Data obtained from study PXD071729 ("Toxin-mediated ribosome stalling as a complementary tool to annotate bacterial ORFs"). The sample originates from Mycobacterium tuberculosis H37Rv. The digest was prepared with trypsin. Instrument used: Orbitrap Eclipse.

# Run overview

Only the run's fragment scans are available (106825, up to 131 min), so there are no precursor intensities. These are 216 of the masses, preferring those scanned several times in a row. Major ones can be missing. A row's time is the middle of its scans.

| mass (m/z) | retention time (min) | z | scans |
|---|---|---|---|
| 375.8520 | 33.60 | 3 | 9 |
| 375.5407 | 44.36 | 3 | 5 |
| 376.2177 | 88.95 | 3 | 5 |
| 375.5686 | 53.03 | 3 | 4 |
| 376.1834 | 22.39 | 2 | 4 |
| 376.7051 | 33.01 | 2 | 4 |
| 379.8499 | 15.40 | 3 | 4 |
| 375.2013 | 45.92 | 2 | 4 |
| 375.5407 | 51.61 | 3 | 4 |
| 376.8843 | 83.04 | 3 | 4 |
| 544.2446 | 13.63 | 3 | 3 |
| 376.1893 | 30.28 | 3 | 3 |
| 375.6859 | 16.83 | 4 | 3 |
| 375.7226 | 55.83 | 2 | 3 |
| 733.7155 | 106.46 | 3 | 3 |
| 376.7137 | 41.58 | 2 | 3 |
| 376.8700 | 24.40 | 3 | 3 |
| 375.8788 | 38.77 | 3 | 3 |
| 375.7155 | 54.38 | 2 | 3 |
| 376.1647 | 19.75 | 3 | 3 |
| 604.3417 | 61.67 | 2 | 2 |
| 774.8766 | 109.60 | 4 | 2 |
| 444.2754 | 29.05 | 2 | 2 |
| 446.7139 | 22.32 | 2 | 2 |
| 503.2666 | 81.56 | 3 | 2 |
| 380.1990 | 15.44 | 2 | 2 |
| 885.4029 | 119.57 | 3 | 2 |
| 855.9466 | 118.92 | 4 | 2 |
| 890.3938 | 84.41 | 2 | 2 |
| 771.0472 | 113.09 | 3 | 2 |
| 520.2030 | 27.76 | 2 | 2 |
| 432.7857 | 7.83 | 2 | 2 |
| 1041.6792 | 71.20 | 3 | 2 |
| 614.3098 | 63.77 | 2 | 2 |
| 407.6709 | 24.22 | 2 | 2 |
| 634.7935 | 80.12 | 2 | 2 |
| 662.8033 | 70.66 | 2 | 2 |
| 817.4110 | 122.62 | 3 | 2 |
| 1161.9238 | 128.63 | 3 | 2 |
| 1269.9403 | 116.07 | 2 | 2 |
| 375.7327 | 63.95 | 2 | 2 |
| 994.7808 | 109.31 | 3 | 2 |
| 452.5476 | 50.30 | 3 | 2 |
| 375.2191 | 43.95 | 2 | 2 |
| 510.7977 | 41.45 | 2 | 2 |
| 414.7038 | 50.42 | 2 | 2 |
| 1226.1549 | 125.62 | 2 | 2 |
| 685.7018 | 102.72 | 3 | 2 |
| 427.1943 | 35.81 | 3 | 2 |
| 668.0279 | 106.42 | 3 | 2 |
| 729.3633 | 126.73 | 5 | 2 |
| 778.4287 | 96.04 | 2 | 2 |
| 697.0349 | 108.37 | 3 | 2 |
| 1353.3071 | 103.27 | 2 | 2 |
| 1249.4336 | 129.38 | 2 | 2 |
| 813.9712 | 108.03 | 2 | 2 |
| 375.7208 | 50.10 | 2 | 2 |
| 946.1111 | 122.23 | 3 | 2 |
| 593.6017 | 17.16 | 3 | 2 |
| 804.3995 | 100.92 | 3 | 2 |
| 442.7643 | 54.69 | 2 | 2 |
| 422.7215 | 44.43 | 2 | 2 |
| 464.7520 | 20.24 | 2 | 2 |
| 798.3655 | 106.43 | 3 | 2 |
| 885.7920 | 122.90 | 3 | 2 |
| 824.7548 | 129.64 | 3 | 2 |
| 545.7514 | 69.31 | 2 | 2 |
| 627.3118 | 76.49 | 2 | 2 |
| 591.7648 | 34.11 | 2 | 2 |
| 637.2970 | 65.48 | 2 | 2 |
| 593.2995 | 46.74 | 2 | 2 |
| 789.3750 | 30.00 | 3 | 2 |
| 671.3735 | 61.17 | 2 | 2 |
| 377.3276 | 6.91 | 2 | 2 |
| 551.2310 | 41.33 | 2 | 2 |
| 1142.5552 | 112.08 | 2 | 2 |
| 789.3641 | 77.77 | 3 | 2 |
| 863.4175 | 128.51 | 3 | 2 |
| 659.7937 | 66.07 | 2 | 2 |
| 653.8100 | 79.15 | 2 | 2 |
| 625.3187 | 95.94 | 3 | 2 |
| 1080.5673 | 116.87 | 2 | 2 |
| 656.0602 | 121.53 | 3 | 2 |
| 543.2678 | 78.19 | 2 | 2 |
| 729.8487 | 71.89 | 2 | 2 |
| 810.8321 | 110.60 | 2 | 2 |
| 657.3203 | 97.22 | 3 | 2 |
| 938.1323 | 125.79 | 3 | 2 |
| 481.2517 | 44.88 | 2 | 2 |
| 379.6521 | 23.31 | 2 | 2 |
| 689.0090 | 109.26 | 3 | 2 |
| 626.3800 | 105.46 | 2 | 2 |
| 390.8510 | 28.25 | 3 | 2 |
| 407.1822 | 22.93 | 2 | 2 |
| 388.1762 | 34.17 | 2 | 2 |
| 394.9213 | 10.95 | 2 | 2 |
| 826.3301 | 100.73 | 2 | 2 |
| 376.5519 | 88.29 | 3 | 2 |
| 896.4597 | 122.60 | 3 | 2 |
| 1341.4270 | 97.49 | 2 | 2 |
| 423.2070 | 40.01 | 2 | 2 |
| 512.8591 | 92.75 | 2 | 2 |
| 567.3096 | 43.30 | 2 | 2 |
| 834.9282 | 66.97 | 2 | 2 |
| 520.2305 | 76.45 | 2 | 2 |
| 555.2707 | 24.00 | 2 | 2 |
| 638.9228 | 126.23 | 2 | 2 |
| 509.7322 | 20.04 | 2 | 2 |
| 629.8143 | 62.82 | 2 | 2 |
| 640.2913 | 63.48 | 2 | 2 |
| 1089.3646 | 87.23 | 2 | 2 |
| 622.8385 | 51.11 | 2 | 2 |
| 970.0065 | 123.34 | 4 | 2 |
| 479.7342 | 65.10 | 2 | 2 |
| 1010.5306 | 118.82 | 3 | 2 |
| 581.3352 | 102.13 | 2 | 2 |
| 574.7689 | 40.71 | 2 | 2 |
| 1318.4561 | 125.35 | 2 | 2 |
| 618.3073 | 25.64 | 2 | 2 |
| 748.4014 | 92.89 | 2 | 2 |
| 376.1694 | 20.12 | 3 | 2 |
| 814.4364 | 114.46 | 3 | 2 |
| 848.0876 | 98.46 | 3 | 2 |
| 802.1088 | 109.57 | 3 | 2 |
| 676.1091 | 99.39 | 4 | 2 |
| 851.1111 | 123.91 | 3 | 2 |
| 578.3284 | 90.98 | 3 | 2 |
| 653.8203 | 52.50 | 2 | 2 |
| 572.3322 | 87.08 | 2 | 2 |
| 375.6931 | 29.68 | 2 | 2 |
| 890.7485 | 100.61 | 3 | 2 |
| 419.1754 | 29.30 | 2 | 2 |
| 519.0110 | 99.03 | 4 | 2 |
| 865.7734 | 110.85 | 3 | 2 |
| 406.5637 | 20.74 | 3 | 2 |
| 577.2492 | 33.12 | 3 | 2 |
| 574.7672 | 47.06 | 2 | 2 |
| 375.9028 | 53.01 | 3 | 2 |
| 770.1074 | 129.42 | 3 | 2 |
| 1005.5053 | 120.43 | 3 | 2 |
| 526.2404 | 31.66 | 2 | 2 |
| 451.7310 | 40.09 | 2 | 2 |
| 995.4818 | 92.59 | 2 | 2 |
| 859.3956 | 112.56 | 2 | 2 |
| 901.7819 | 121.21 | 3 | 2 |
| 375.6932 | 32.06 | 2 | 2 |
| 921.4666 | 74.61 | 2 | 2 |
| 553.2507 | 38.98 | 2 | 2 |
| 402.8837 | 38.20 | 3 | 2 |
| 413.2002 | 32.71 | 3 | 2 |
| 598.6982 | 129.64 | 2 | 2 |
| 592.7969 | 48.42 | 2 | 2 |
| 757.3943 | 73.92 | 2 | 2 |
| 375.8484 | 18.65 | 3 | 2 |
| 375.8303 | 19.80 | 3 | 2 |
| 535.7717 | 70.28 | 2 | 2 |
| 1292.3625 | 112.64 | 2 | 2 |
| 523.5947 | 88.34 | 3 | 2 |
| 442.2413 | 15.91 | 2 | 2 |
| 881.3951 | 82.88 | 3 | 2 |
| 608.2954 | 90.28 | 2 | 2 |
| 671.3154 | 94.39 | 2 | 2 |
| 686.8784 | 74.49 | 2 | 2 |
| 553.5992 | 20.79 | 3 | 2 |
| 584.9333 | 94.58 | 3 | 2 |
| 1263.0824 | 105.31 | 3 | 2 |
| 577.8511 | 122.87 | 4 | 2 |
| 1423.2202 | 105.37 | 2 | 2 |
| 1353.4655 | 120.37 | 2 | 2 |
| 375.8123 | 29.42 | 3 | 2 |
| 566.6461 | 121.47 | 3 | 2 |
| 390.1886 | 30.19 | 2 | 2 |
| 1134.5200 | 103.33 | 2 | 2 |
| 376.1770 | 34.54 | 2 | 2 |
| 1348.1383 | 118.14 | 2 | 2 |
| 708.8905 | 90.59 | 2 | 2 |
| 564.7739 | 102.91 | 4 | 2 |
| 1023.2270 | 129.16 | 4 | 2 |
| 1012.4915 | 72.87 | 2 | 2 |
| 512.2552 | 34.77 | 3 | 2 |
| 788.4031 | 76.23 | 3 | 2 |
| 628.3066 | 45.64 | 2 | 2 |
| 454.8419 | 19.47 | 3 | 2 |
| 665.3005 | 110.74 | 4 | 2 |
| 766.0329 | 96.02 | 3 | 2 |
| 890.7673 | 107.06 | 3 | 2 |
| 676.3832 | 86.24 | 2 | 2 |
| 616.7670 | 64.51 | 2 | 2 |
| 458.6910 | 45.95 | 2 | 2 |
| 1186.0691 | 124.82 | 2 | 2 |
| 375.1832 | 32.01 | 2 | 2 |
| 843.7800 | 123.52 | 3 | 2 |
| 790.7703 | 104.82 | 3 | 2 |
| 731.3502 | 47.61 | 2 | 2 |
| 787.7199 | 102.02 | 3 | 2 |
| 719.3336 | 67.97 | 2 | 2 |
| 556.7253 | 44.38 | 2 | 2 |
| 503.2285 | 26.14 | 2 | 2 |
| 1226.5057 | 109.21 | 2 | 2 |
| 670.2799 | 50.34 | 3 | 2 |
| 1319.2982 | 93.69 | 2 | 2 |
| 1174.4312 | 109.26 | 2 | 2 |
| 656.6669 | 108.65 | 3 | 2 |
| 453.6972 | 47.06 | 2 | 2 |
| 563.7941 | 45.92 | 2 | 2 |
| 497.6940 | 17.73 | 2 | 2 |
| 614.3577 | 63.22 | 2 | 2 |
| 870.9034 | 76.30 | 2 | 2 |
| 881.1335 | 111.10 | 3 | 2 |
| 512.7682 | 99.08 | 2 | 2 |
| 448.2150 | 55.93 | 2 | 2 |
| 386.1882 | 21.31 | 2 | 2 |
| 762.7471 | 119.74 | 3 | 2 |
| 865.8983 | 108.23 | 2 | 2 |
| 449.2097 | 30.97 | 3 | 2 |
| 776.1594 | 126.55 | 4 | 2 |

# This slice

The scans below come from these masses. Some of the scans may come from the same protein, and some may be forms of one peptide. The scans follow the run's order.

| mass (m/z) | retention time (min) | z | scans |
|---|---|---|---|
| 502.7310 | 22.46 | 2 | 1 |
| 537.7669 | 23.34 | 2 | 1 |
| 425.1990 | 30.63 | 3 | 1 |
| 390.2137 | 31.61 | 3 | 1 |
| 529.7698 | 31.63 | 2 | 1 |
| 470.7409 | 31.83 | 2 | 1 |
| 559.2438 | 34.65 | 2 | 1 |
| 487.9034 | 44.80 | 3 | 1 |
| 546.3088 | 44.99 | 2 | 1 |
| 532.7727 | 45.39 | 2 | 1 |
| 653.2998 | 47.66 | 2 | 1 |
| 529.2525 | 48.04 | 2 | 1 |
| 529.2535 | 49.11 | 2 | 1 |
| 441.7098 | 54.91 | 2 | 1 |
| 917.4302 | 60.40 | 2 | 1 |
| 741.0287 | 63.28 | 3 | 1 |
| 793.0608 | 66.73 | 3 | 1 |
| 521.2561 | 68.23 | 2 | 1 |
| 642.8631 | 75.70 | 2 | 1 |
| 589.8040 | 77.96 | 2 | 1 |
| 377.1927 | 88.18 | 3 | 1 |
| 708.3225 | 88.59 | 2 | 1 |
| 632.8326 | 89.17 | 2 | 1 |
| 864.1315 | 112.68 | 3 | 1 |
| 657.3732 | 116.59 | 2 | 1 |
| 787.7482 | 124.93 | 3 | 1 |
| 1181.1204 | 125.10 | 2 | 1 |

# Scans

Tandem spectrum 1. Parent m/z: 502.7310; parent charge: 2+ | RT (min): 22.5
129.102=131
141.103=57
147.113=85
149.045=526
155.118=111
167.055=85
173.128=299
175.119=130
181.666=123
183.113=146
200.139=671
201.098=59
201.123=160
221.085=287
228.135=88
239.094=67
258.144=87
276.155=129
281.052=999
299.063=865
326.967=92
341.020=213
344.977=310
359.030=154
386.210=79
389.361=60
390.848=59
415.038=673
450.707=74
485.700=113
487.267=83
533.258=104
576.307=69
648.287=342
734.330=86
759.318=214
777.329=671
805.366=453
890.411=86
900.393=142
Annotated peaks: 147.113 (y(1)), 276.155 (y(2)), 533.258 (y(4)), 648.287 (y(5)), 777.329 (y(6)), 890.411 (y(7)), 228.135 (b(2)), 129.102 (y(1)-H2O), 258.144 (y(2)-H2O), 759.318 (y(6)-H2O), 200.139 (a(2))
Best hit: NLEDEQEK
Chance of being right: 0.99
Alternative assignments: none

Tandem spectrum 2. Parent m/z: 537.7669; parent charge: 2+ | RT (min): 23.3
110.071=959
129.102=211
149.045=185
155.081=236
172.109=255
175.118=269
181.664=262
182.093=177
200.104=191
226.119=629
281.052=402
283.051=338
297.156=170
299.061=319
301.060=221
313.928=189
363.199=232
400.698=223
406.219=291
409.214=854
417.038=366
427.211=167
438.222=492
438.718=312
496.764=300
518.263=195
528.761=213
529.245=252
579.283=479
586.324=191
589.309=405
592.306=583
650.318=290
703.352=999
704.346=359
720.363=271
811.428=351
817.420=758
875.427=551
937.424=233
Annotated peaks: 579.283 (y(5)), 650.318 (y(6)), 875.427 (y(8)), 438.222 (y(8)²⁺), 200.104 (b(2)), 297.156 (b(3)), 129.102 (y(1)-H2O), 586.324 (y(6)-CH4SO), 811.428 (y(8)-CH4SO), 406.219 (y(8)-CH4SO²⁺), 182.093 (b(2)-H2O), 172.109 (a(2)), 528.761 (prec-H2O²⁺)
Best hit: QAPQAPSTM[+15.9949]K
Chance of being right: 0.90
Alternative assignments: none

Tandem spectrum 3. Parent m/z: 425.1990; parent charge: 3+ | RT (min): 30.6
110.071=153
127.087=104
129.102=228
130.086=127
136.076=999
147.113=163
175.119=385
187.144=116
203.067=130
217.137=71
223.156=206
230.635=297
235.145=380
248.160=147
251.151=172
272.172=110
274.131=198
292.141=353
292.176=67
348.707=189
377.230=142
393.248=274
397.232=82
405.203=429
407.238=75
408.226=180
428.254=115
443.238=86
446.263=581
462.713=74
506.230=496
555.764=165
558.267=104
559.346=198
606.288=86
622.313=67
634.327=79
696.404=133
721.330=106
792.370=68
Annotated peaks: 175.119 (y(1)), 230.635 (y(3)²⁺), 405.203 (y(6)²⁺), 462.713 (y(7)²⁺), 506.230 (y(8)²⁺), 555.764 (y(9)²⁺), 443.238 (y(3)-NH3), 558.267 (y(4)-NH3), 721.330 (y(5)-NH3), 792.370 (y(6)-NH3), 235.145 (a(2)), 203.067 (internal SD), 136.076 (Imm-Y)
Best hit: YVSDAYDERR
Chance of being right: 0.99
Alternative assignments: none
Likely also present: GPHIPTTK/2 at m/z 425.74, with 147.113 (y(1)), 248.160 (y(2)), 292.141 (b(3)), 446.263 (y(4)), 559.346 (y(5)), 696.404 (y(6))

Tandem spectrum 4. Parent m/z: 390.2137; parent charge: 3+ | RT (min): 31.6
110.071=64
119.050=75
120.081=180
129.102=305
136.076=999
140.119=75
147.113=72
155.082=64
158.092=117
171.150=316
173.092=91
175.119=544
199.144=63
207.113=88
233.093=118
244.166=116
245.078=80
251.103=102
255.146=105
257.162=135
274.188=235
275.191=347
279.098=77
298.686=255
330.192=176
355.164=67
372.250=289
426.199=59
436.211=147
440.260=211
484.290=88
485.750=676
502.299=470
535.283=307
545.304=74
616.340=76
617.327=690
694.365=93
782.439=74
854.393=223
Annotated peaks: 175.119 (y(1)), 440.260 (y(4)), 298.686 (y(5)²⁺), 436.211 (y(7)²⁺), 485.750 (y(8)²⁺), 535.283 (y(9)²⁺), 199.144 (b(2)), 158.092 (y(1)-NH3), 255.146 (y(2)-NH3), 694.365 (y(6)-NH3), 854.393 (y(7)-NH3), 171.150 (a(2))
Best hit: VVVC[+57.0215]DRPAPR
Chance of being right: 0.99
Alternative assignments: none

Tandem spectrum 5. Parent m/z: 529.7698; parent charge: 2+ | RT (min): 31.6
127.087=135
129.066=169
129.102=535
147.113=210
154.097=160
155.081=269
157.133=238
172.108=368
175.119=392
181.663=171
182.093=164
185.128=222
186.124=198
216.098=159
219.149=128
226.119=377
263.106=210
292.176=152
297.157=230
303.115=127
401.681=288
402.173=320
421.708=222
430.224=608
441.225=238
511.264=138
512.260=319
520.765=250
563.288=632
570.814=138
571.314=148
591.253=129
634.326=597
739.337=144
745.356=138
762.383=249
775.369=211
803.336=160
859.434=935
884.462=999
Relative to scan 2, the neutral mass is about 15.99 Da lighter. The peaks in common include scan 2's b(3). Moved by the same mass, divided by the ion's charge: scan 2's y(5) to 563.288, y(6) to 634.326, y(8) to 859.434, y(8)²⁺ to 430.224.
Annotated peaks: 147.113 (y(1)), 563.288 (y(5)), 634.326 (y(6)), 762.383 (y(7)), 859.434 (y(8)), 430.224 (y(8)²⁺), 297.157 (b(3)), 129.102 (y(1)-H2O), 745.356 (y(7)-NH3), 421.708 (y(8)-NH3²⁺), 182.093 (b(2)-H2O), 172.108 (a(2)), 520.765 (prec-H2O²⁺), 226.119 (internal PQ)
Best hit: QAPQAPSTMK
Chance of being right: 0.99
Alternative assignments: none

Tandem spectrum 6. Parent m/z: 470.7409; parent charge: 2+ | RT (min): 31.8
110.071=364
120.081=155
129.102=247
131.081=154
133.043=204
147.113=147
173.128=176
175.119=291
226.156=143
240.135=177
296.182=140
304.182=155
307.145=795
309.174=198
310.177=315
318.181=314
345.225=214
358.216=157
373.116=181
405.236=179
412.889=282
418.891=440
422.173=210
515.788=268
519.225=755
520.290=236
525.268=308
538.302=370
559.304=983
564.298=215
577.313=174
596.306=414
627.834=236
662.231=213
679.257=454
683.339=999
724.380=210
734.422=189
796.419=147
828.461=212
Annotated peaks: 147.113 (y(1)), 310.177 (y(2)), 525.268 (y(4)), 596.306 (y(5)), 683.339 (y(6)), 796.419 (y(7)), 129.102 (y(1)-H2O), 240.135 (b(3)-H2O)
Best hit: GSLSASQYK
Chance of being right: 0.99
Alternative assignments: none
Likely also present: APKPGSPVC[+57.0215]PDC[+57.0215]K/3 at m/z 471.56, with 307.145 (y(2)), 422.173 (y(3)), 519.225 (y(4)), 538.302 (b(6)), 679.257 (y(5)), 734.422 (b(8))

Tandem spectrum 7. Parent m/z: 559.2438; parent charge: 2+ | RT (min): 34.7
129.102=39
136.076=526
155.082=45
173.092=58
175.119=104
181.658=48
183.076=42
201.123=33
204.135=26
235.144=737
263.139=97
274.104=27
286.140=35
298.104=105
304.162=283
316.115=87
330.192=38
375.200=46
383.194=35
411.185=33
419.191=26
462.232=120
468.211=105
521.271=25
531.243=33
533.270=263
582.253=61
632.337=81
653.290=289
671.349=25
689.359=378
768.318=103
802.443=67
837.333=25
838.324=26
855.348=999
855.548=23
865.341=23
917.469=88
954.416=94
Annotated peaks: 175.119 (y(1)), 304.162 (y(2)), 419.191 (y(3)), 582.253 (y(4)), 653.290 (y(5)), 768.318 (y(6)), 855.348 (y(7)), 954.416 (y(8)), 263.139 (b(2)), 837.333 (y(7)-H2O), 838.324 (y(7)-NH3), 235.144 (a(2)), 274.104 (internal SDA), 136.076 (Imm-Y)
Best hit: YVSDAYDER
Chance of being right: 0.99
Alternative assignments: none
Likely also present: EADLGVASGNGK/2 at m/z 559.28, with 204.135 (y(2)), 316.115 (b(3)), 375.200 (y(4)), 462.232 (y(5)), 533.270 (y(6)), 632.337 (y(7)), 689.359 (y(8)), 802.443 (y(9)), 917.469 (y(10))

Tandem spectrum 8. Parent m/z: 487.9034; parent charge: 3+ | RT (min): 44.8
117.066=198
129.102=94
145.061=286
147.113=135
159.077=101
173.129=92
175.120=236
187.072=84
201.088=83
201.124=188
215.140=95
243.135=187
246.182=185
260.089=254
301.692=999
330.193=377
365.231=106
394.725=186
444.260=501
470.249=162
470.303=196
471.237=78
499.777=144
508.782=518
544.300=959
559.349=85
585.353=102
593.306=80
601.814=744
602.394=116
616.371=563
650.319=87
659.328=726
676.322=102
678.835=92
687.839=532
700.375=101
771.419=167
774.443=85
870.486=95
Annotated peaks: 175.120 (y(1)), 301.692 (y(5)²⁺), 394.725 (y(7)²⁺), 444.260 (y(8)²⁺), 508.782 (y(9)²⁺), 544.300 (y(10)²⁺), 601.814 (y(11)²⁺), 659.328 (y(12)²⁺), 687.839 (y(13)²⁺), 145.061 (b(2)), 260.089 (b(3)), 585.353 (y(5)-NH3), 700.375 (y(6)-NH3), 771.419 (y(7)-NH3), 870.486 (y(8)-NH3), 499.777 (y(9)-H2O²⁺), 593.306 (y(11)-NH3²⁺), 650.319 (y(12)-H2O²⁺), 678.835 (y(13)-H2O²⁺), 117.066 (a(2)), 159.077 (internal DA-CO), 187.072 (internal DA), 201.088 (internal AE), 215.140 (internal LT)
Best hit: SGDDAEVADGLTRR
Chance of being right: 0.99
Alternative assignments: none

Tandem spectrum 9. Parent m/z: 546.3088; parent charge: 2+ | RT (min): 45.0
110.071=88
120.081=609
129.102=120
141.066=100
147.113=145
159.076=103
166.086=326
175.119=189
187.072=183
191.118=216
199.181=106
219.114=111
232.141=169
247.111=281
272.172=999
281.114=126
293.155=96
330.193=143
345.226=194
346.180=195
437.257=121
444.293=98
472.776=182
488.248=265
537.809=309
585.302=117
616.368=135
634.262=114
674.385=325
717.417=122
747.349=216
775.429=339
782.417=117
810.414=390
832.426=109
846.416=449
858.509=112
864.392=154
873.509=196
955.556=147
Annotated peaks: 147.113 (y(1)), 717.417 (y(6)), 873.509 (y(8)), 437.257 (y(8)²⁺), 472.776 (y(9)²⁺), 219.114 (b(2)), 832.426 (b(8)), 129.102 (y(1)-H2O), 191.118 (a(2)), 120.081 (Imm-F)
Best hit: FAGVKEEAIK
Chance of being right: 0.99
Alternative assignments: none
Likely also present: ADETETVLGR/2 at m/z 545.77, with 175.119 (y(1)), 187.072 (b(2)), 232.141 (y(2)), 345.226 (y(3)), 444.293 (y(4)), 674.385 (y(6)), 775.429 (y(7))

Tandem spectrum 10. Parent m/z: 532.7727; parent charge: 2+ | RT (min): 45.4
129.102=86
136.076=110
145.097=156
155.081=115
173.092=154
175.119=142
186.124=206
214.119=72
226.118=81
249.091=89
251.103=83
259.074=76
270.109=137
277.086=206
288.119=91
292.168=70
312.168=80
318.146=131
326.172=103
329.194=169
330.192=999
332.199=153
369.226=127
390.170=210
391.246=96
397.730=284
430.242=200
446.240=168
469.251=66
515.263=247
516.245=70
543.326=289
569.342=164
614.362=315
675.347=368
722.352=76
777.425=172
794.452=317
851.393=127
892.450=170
Annotated peaks: 175.119 (y(1)), 329.194 (y(3)), 430.242 (y(4)), 543.326 (y(5)), 614.362 (y(6)), 777.425 (y(7)), 892.450 (y(8)), 173.092 (b(2)), 288.119 (b(3)), 312.168 (y(3)-NH3), 155.081 (b(2)-H2O), 270.109 (b(3)-H2O), 145.097 (a(2)), 136.076 (Imm-Y)
Best hit: ATDYALTPGR
Chance of being right: 0.99
Alternative assignments: none

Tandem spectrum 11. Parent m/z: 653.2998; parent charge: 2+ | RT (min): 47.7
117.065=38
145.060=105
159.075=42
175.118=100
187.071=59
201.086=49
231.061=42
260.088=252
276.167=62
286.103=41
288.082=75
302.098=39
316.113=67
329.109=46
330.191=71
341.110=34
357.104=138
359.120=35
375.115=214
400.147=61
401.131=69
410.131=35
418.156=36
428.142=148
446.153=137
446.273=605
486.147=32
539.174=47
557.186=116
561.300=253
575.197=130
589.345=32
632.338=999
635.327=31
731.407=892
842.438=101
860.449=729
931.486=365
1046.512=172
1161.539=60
Against scan 8, the neutral mass is about 156.10 Da lighter. The peaks in common include that scan's b(2), b(3) and y(1).
Annotated peaks: 175.118 (y(1)), 276.167 (y(2)), 446.273 (y(4)), 561.300 (y(5)), 632.338 (y(6)), 731.407 (y(7)), 860.449 (y(8)), 931.486 (y(9)), 1046.512 (y(10)), 1161.539 (y(11)), 145.060 (b(2)), 260.088 (b(3)), 375.115 (b(4)), 446.153 (b(5)), 575.197 (b(6)), 842.438 (y(8)-H2O), 357.104 (b(4)-H2O), 428.142 (b(5)-H2O), 557.186 (b(6)-H2O), 117.065 (a(2)), 418.156 (a(5)), 159.075 (internal DA-CO), 187.071 (internal DA), 201.086 (internal AE), 231.061 (internal DD), 288.082 (internal GDD), 302.098 (internal DDA), 316.113 (internal DAE), 359.120 (internal GDDA)
Best hit: SGDDAEVADGLTR
Chance of being right: 0.99
Alternative assignments: none

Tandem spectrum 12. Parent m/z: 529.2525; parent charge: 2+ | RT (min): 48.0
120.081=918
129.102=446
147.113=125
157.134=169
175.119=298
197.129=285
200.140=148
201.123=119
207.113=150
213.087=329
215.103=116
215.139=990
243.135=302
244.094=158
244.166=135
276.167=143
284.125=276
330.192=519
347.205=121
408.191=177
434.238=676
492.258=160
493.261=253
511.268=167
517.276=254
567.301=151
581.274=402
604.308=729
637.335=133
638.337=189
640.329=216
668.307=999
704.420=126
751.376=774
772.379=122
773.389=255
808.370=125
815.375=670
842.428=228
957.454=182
Annotated peaks: 175.119 (y(1)), 276.167 (y(2)), 347.205 (y(3)), 434.238 (y(4)), 581.274 (y(5)), 668.307 (y(6)), 815.375 (y(7)), 408.191 (y(7)²⁺), 243.135 (b(2)), 517.276 (y(5)-CH4SO), 604.308 (y(6)-CH4SO), 751.376 (y(7)-CH4SO), 215.139 (a(2)), 120.081 (Imm-F)
Best hit: ELFSM[+15.9949]SATR
Chance of being right: 0.99
Alternative assignments: none

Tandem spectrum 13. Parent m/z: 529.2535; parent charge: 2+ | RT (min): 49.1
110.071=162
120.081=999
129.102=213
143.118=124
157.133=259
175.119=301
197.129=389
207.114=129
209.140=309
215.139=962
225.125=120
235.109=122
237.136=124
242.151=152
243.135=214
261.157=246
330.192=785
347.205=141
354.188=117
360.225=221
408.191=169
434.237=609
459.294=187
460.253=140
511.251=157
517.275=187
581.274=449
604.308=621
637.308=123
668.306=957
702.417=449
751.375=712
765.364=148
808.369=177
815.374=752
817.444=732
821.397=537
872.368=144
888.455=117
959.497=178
The same precursor as scan 12. Shared peaks include scan 12's b(2), y(1), y(3), y(4), y(5), y(6), y(7) and y(7)²⁺.
Annotated peaks: 175.119 (y(1)), 347.205 (y(3)), 434.237 (y(4)), 581.274 (y(5)), 668.306 (y(6)), 815.374 (y(7)), 408.191 (y(7)²⁺), 243.135 (b(2)), 517.275 (y(5)-CH4SO), 604.308 (y(6)-CH4SO), 751.375 (y(7)-CH4SO), 225.125 (b(2)-H2O), 215.139 (a(2)), 207.114 (internal FS-CO), 235.109 (internal FS), 120.081 (Imm-F)
Best hit: ELFSM[+15.9949]SATR
Chance of being right: 0.99
Alternative assignments: none

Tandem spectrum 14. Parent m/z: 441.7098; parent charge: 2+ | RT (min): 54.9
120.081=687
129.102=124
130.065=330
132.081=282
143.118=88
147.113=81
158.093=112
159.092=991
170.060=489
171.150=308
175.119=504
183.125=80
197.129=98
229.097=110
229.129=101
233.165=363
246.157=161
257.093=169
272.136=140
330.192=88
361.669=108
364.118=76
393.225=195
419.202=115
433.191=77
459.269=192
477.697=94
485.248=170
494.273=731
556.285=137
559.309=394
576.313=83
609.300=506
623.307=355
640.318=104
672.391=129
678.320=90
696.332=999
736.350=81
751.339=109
Annotated peaks: 175.119 (y(1)), 246.157 (y(2)), 393.225 (y(3)), 494.273 (y(4)), 609.300 (y(5)), 696.332 (y(6)), 158.093 (y(1)-NH3), 229.129 (y(2)-NH3), 678.320 (y(6)-H2O), 120.081 (Imm-F), 159.092 (Imm-W)
Best hit: WSDTFAR
Chance of being right: 0.99
Alternative assignments: none

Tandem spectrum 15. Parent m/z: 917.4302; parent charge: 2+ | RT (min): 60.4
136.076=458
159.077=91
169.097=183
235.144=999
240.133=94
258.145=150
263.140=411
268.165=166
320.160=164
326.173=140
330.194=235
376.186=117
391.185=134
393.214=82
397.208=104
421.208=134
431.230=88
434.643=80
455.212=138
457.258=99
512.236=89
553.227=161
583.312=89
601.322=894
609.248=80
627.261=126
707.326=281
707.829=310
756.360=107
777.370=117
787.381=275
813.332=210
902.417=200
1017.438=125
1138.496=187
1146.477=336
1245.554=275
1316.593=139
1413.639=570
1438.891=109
Annotated peaks: 391.185 (y(3)), 601.322 (y(5)), 787.381 (y(7)), 902.417 (y(8)), 1017.438 (y(9)), 1146.477 (y(10)), 1245.554 (y(11)), 1316.593 (y(12)), 1413.639 (y(13)), 707.326 (y(13)²⁺), 263.140 (b(2)), 320.160 (b(3)), 421.208 (b(4)), 258.145 (y(2)-H2O), 583.312 (y(5)-H2O), 235.144 (a(2)), 393.214 (a(4)), 159.077 (internal GT), 169.097 (internal PA), 268.165 (internal PAV), 326.173 (internal PID), 397.208 (internal PAVE), 455.212 (internal EPID), 512.236 (internal PAVED), 627.261 (internal PAVEDD), 136.076 (Imm-Y), 707.829 (y(13)²⁺ iso1)
Best hit: YVGTPAVEDDGEPIDEK
Chance of being right: 0.90
Alternative assignments: none

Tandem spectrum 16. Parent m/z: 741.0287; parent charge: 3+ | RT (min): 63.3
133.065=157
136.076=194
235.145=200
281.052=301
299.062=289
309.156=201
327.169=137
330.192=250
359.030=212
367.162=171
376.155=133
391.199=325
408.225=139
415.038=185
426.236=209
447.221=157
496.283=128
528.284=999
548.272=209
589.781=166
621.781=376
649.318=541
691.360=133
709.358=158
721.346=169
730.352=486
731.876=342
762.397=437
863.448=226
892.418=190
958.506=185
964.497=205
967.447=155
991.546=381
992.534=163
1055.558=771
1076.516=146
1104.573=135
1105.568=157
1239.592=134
Annotated peaks: 447.221 (y(5)), 548.272 (y(6)), 649.318 (y(7)), 762.397 (y(8)), 863.448 (y(9)), 964.497 (y(10)), 730.352 (y(15)²⁺), 391.199 (b(3)), 1076.516 (y(11)-NH3), 721.346 (y(15)-H2O²⁺), 235.145 (a(2)), 367.162 (internal PGPD), 136.076 (Imm-Y)
Best hit: YVQVNGTPGPDETTLTTGDAGK
Chance of being right: 0.90
Alternative assignments: none

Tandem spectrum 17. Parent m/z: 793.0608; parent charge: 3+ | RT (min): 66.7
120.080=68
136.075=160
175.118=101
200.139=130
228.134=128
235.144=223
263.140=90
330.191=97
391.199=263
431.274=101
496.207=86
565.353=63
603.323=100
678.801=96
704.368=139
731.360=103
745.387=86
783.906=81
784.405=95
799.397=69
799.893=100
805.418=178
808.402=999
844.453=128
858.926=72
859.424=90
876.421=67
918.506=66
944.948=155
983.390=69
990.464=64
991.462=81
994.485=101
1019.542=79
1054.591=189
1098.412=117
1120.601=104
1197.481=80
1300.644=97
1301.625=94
Against scan 16, this peptide measures about 156.10 Da heavier. The peaks in common include scan 16's b(3). Shifted by that mass: scan 16's y(5) to 603.323 (y(6) here), y(6) to 704.368 (y(7) here), y(7) to 805.418 (y(8) here), y(8) to 918.506 (y(9) here), y(9) to 1019.542 (y(10) here).
Annotated peaks: 175.118 (y(1)), 431.274 (y(4)), 603.323 (y(6)), 704.368 (y(7)), 805.418 (y(8)), 918.506 (y(9)), 1019.542 (y(10)), 1120.601 (y(11)), 731.360 (y(14)²⁺), 808.402 (y(16)²⁺), 858.926 (y(17)²⁺), 263.140 (b(2)), 391.199 (b(3)), 859.424 (b(8)), 799.397 (y(16)-H2O²⁺), 799.893 (y(16)-NH3²⁺), 235.144 (a(2)), 200.139 (internal VQ-CO), 228.134 (internal VQ), 496.207 (internal PGPDE), 136.075 (Imm-Y)
Best hit: YVQVNGTPGPDETTLTTGDAGKR
Chance of being right: 0.99
Alternative assignments: none

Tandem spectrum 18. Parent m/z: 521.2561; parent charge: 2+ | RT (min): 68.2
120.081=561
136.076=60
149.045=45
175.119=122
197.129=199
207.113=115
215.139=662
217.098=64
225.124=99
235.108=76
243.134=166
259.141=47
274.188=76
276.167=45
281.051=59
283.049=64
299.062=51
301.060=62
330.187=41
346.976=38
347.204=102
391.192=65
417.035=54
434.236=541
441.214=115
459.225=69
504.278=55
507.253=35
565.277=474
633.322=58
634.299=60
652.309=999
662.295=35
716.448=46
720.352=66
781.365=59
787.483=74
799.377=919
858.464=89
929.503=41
Against scan 12, the neutral mass is about 15.99 Da lighter. Recurring here: that scan's b(2), y(1), y(2), y(3) and y(4). Shifted by that mass: scan 12's y(5) to 565.277, y(6) to 652.309, y(7) to 799.377.
Annotated peaks: 175.119 (y(1)), 276.167 (y(2)), 347.204 (y(3)), 434.236 (y(4)), 565.277 (y(5)), 652.309 (y(6)), 799.377 (y(7)), 243.134 (b(2)), 259.141 (y(2)-NH3), 634.299 (y(6)-H2O), 781.365 (y(7)-H2O), 225.124 (b(2)-H2O), 459.225 (b(4)-H2O), 215.139 (a(2)), 207.113 (internal FS-CO), 217.098 (internal FS-H2O), 235.108 (internal FS), 120.081 (Imm-F)
Best hit: ELFSMSATR
Chance of being right: 0.99
Alternative assignments: none

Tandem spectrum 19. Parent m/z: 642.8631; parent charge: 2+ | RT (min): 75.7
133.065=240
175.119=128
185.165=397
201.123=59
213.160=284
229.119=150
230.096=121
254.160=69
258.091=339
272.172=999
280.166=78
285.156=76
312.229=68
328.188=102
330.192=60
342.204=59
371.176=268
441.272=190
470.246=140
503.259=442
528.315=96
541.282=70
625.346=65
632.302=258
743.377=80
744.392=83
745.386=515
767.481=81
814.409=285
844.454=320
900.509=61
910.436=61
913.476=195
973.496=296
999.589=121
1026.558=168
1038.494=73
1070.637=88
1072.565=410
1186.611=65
Annotated peaks: 175.119 (y(1)), 503.259 (y(5)), 632.302 (y(6)), 745.386 (y(7)), 844.454 (y(8)), 973.496 (y(9)), 1072.565 (y(10)), 213.160 (b(2)), 312.229 (b(3)), 441.272 (b(4)), 185.165 (a(2)), 201.123 (internal VE-CO), 229.119 (internal VE), 328.188 (internal VEV), 342.204 (internal IVE)
Best hit: VIVEVLEPSSGR
Chance of being right: 0.99
Alternative assignments: none

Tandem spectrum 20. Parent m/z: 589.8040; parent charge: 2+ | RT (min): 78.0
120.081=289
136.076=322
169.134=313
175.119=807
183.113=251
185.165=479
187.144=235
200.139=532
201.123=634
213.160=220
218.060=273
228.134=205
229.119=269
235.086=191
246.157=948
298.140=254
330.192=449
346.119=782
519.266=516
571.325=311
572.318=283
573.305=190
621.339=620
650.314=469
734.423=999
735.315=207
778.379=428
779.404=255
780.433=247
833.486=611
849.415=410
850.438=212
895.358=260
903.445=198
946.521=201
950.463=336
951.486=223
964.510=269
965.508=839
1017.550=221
Annotated peaks: 175.119 (y(1)), 246.157 (y(2)), 621.339 (y(5)), 734.423 (y(6)), 833.486 (y(7)), 218.060 (b(2)), 346.119 (b(3)), 120.081 (Imm-F)
Best hit: C[+57.0215]GQVLFIDAR
Chance of being right: 0.99
Alternative assignments: none

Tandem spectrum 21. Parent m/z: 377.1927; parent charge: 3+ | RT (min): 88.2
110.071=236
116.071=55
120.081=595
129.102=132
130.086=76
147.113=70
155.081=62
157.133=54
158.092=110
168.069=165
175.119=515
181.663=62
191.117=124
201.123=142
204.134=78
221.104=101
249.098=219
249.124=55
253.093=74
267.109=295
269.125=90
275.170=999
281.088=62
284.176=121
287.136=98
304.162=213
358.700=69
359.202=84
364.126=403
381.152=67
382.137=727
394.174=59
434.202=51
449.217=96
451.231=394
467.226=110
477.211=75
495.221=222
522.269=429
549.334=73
Annotated peaks: 175.119 (y(1)), 304.162 (y(2)), 451.231 (y(3)), 522.269 (y(4)), 267.109 (b(2)), 382.137 (b(3)), 495.221 (b(4)), 158.092 (y(1)-NH3), 287.136 (y(2)-NH3), 434.202 (y(3)-NH3), 249.098 (b(2)-H2O), 364.126 (b(3)-H2O), 477.211 (b(4)-H2O), 467.226 (a(4)), 253.093 (internal HD), 110.071 (Imm-H), 120.081 (Imm-F)
Best hit: EHDILAFER
Chance of being right: 0.99
Alternative assignments: none

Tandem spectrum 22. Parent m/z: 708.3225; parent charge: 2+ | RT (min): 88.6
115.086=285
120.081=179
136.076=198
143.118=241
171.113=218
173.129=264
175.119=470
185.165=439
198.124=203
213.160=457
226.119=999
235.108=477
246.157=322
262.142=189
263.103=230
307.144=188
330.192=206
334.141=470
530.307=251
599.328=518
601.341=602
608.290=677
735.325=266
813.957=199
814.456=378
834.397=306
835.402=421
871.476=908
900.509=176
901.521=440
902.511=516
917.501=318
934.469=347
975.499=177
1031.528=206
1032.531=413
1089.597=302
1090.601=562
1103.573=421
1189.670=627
Annotated peaks: 307.144 (y(2)), 608.290 (y(5)), 171.113 (b(2)), 143.118 (a(2)), 120.081 (Imm-F), 136.076 (Imm-Y)
Best hit: GIMYEDVPGFC[+57.0215]K
Chance of being right: 0.90
Alternative assignments: none

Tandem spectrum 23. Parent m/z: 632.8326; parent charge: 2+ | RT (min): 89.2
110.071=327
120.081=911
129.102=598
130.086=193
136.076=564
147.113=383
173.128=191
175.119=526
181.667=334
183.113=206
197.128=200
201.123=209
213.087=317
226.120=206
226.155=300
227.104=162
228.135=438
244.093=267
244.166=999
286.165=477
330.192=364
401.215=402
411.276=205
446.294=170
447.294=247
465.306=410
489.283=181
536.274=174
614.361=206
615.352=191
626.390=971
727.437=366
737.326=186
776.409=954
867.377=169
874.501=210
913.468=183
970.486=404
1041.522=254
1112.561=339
Annotated peaks: 147.113 (y(1)), 626.390 (y(6)), 727.437 (y(7)), 874.501 (y(8)), 244.093 (b(3)), 129.102 (y(1)-H2O), 130.086 (y(1)-NH3), 120.081 (Imm-F)
Best hit: GGEFFTPPSVVK
Chance of being right: 0.90
Alternative assignments: none
Likely also present: LNVNGSSLAAGHPFAATGGR/3 at m/z 632.99, with 175.119 (y(1)), 228.135 (b(2)), 776.409 (y(8)), 913.468 (y(9)), 970.486 (y(10)), 1041.522 (y(11)), 1112.561 (y(12))

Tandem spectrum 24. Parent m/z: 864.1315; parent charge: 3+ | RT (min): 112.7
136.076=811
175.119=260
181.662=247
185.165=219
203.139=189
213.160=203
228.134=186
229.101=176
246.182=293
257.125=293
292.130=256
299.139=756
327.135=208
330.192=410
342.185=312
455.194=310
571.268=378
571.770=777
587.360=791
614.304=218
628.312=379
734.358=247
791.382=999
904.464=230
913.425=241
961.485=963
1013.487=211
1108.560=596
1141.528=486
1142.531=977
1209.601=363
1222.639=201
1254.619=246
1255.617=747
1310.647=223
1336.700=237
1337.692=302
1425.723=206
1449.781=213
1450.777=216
Annotated peaks: 246.182 (y(2)), 587.360 (y(5)), 327.135 (b(2)), 455.194 (b(3)), 299.139 (a(2)), 342.185 (internal PML), 136.076 (Imm-Y)
Best hit: YYQVLNALVDRPEALAADPMLVK selected as M+1
Chance of being right: 0.45
Alternative assignments: none

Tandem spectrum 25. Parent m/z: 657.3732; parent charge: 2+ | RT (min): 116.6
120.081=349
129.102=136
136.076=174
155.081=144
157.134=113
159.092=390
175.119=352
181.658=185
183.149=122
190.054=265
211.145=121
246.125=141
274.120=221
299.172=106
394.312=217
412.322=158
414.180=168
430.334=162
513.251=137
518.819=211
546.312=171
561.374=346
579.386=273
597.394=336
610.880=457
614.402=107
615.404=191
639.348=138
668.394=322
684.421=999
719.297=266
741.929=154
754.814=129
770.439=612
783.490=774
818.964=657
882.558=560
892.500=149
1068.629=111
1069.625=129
Annotated peaks: 175.119 (y(1)), 684.421 (y(5)), 783.490 (y(6)), 882.558 (y(7)), 1068.629 (y(8)), 414.180 (b(4)-H2O), 513.251 (b(5)-H2O), 159.092 (Imm-W), 1069.625 (y(8) iso1)
Best hit: SASWVVPLLWR
Chance of being right: 0.99
Alternative assignments: none

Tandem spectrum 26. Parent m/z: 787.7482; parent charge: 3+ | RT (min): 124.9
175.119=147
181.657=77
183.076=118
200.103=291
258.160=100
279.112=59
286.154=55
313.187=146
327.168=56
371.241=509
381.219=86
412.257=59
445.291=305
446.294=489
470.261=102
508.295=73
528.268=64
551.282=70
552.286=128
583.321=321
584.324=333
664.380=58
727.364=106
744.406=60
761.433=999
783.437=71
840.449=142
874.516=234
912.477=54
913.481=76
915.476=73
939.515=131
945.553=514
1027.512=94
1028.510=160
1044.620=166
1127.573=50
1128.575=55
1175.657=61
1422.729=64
Annotated peaks: 175.119 (y(1)), 664.380 (y(5)), 761.433 (y(6)), 381.219 (y(6)²⁺), 874.516 (y(7)), 945.553 (y(8)), 1044.620 (y(9)), 1175.657 (y(10)), 1422.729 (y(12)), 200.103 (b(2)), 313.187 (b(3)), 412.257 (b(4)), 727.364 (b(7)), 840.449 (b(8)), 939.515 (b(9)), 744.406 (y(6)-NH3), 183.076 (b(2)-NH3), 327.168 (internal PTQ), 470.261 (internal QIVE)
Best hit: AQIVEADLVSC[+57.0215]MVALPTQLFR
Chance of being right: 0.99
Alternative assignments: none

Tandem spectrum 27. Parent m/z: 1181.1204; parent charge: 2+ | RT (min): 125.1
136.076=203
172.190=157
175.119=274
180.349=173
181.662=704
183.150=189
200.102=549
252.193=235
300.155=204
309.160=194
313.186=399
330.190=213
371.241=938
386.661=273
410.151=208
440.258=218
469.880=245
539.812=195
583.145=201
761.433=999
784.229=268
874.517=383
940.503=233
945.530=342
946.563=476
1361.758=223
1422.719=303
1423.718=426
The same neutral mass as scan 26, at another charge and at about the same time. Recurring here: that scan's b(2), b(3), y(1), y(6), y(7) and y(12).
Annotated peaks: 175.119 (y(1)), 761.433 (y(6)), 874.517 (y(7)), 1422.719 (y(12)), 200.102 (b(2)), 313.186 (b(3)), 300.155 (internal VEA), 1423.718 (y(12) iso1)
Best hit: AQIVEADLVSC[+57.0215]MVALPTQLFR
Chance of being right: 0.90
Alternative assignments: none

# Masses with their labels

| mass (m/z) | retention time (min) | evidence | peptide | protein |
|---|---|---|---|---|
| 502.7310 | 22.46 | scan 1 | NLEDEQEK | Rv1996 (or a close relative) |
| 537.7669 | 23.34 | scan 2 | QAPQAPSTM[+15.9949]K | hsdM |
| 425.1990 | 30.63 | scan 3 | YVSDAYDERR | hsdM |
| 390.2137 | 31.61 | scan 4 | VVVC[+57.0215]DRPAPR | Rv1996 (or a close relative) |
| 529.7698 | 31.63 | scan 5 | QAPQAPSTMK | hsdM |
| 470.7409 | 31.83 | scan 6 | GSLSASQYK | hsdM |
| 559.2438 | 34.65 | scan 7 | YVSDAYDER | hsdM |
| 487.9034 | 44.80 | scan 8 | SGDDAEVADGLTRR | DUF3263 domain-containing protein (P96276) |
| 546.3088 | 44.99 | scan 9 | FAGVKEEAIK | DUF3263 domain-containing protein (P96276) |
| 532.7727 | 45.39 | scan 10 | ATDYALTPGR | hsdM |
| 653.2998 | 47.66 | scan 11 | SGDDAEVADGLTR | DUF3263 domain-containing protein (P96276) |
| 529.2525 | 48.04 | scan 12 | ELFSM[+15.9949]SATR | DUF3263 domain-containing protein (P96276) |
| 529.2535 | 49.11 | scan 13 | ELFSM[+15.9949]SATR | DUF3263 domain-containing protein (P96276) |
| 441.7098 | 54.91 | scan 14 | WSDTFAR | hsdM |
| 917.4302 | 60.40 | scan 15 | YVGTPAVEDDGEPIDEK | hsdM |
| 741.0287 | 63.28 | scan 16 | YVQVNGTPGPDETTLTTGDAGK | sodC |
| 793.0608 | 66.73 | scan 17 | YVQVNGTPGPDETTLTTGDAGKR | sodC |
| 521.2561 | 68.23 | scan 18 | ELFSMSATR | DUF3263 domain-containing protein (P96276) |
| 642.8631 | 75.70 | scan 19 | VIVEVLEPSSGR | hsdM |
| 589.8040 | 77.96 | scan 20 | C[+57.0215]GQVLFIDAR | hsdM |
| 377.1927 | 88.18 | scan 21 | EHDILAFER | DUF3263 domain-containing protein (P96276) |
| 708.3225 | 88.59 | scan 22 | GIMYEDVPGFC[+57.0215]K | hsdM |
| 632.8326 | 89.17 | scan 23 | GGEFFTPPSVVK | hsdM |
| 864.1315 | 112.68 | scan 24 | YYQVLNALVDRPEALAADPMLVK selected as M+1 (only a guess) | DUF3263 domain-containing protein (P96276), if the peptide is right |
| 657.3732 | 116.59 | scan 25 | SASWVVPLLWR | ephC |
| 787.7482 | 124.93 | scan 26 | AQIVEADLVSC[+57.0215]MVALPTQLFR | hsdM |
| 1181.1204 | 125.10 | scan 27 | AQIVEADLVSC[+57.0215]MVALPTQLFR | hsdM |

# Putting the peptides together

- Scans 1 and 4: 2 peptides of Universal stress protein Rv1996 (Rv1996, P9WLP1). These scans cover residues 226-233 and 254-263 of its 317 residues. Each could also come from a close relative.
- Scans 2, 3, 5, 6, 7, 10, 14, 15, 19, 20, 22, 23, 26 and 27: 12 peptides of site-specific DNA-methyltransferase (adenine-specific) (hsdM, O33298). These scans cover residues 7-16, 31-39, 50-59, 200-223, 285-291, 371-391, 417-426, 464-475 and 484-510 of its 540 residues.
- Scans 8, 9, 11, 12, 13, 18 and 21: 5 peptides of DUF3263 domain-containing protein (Rv0430, P96276). These scans cover residues 11-33 and 38-56 of its 102 residues. Scan 24 may belong here too.
- Scans 16 and 17: 2 peptides of Superoxide dismutase [Cu-Zn] (sodC, P9WGE9). These scans cover residues 209-231 of its 240 residues.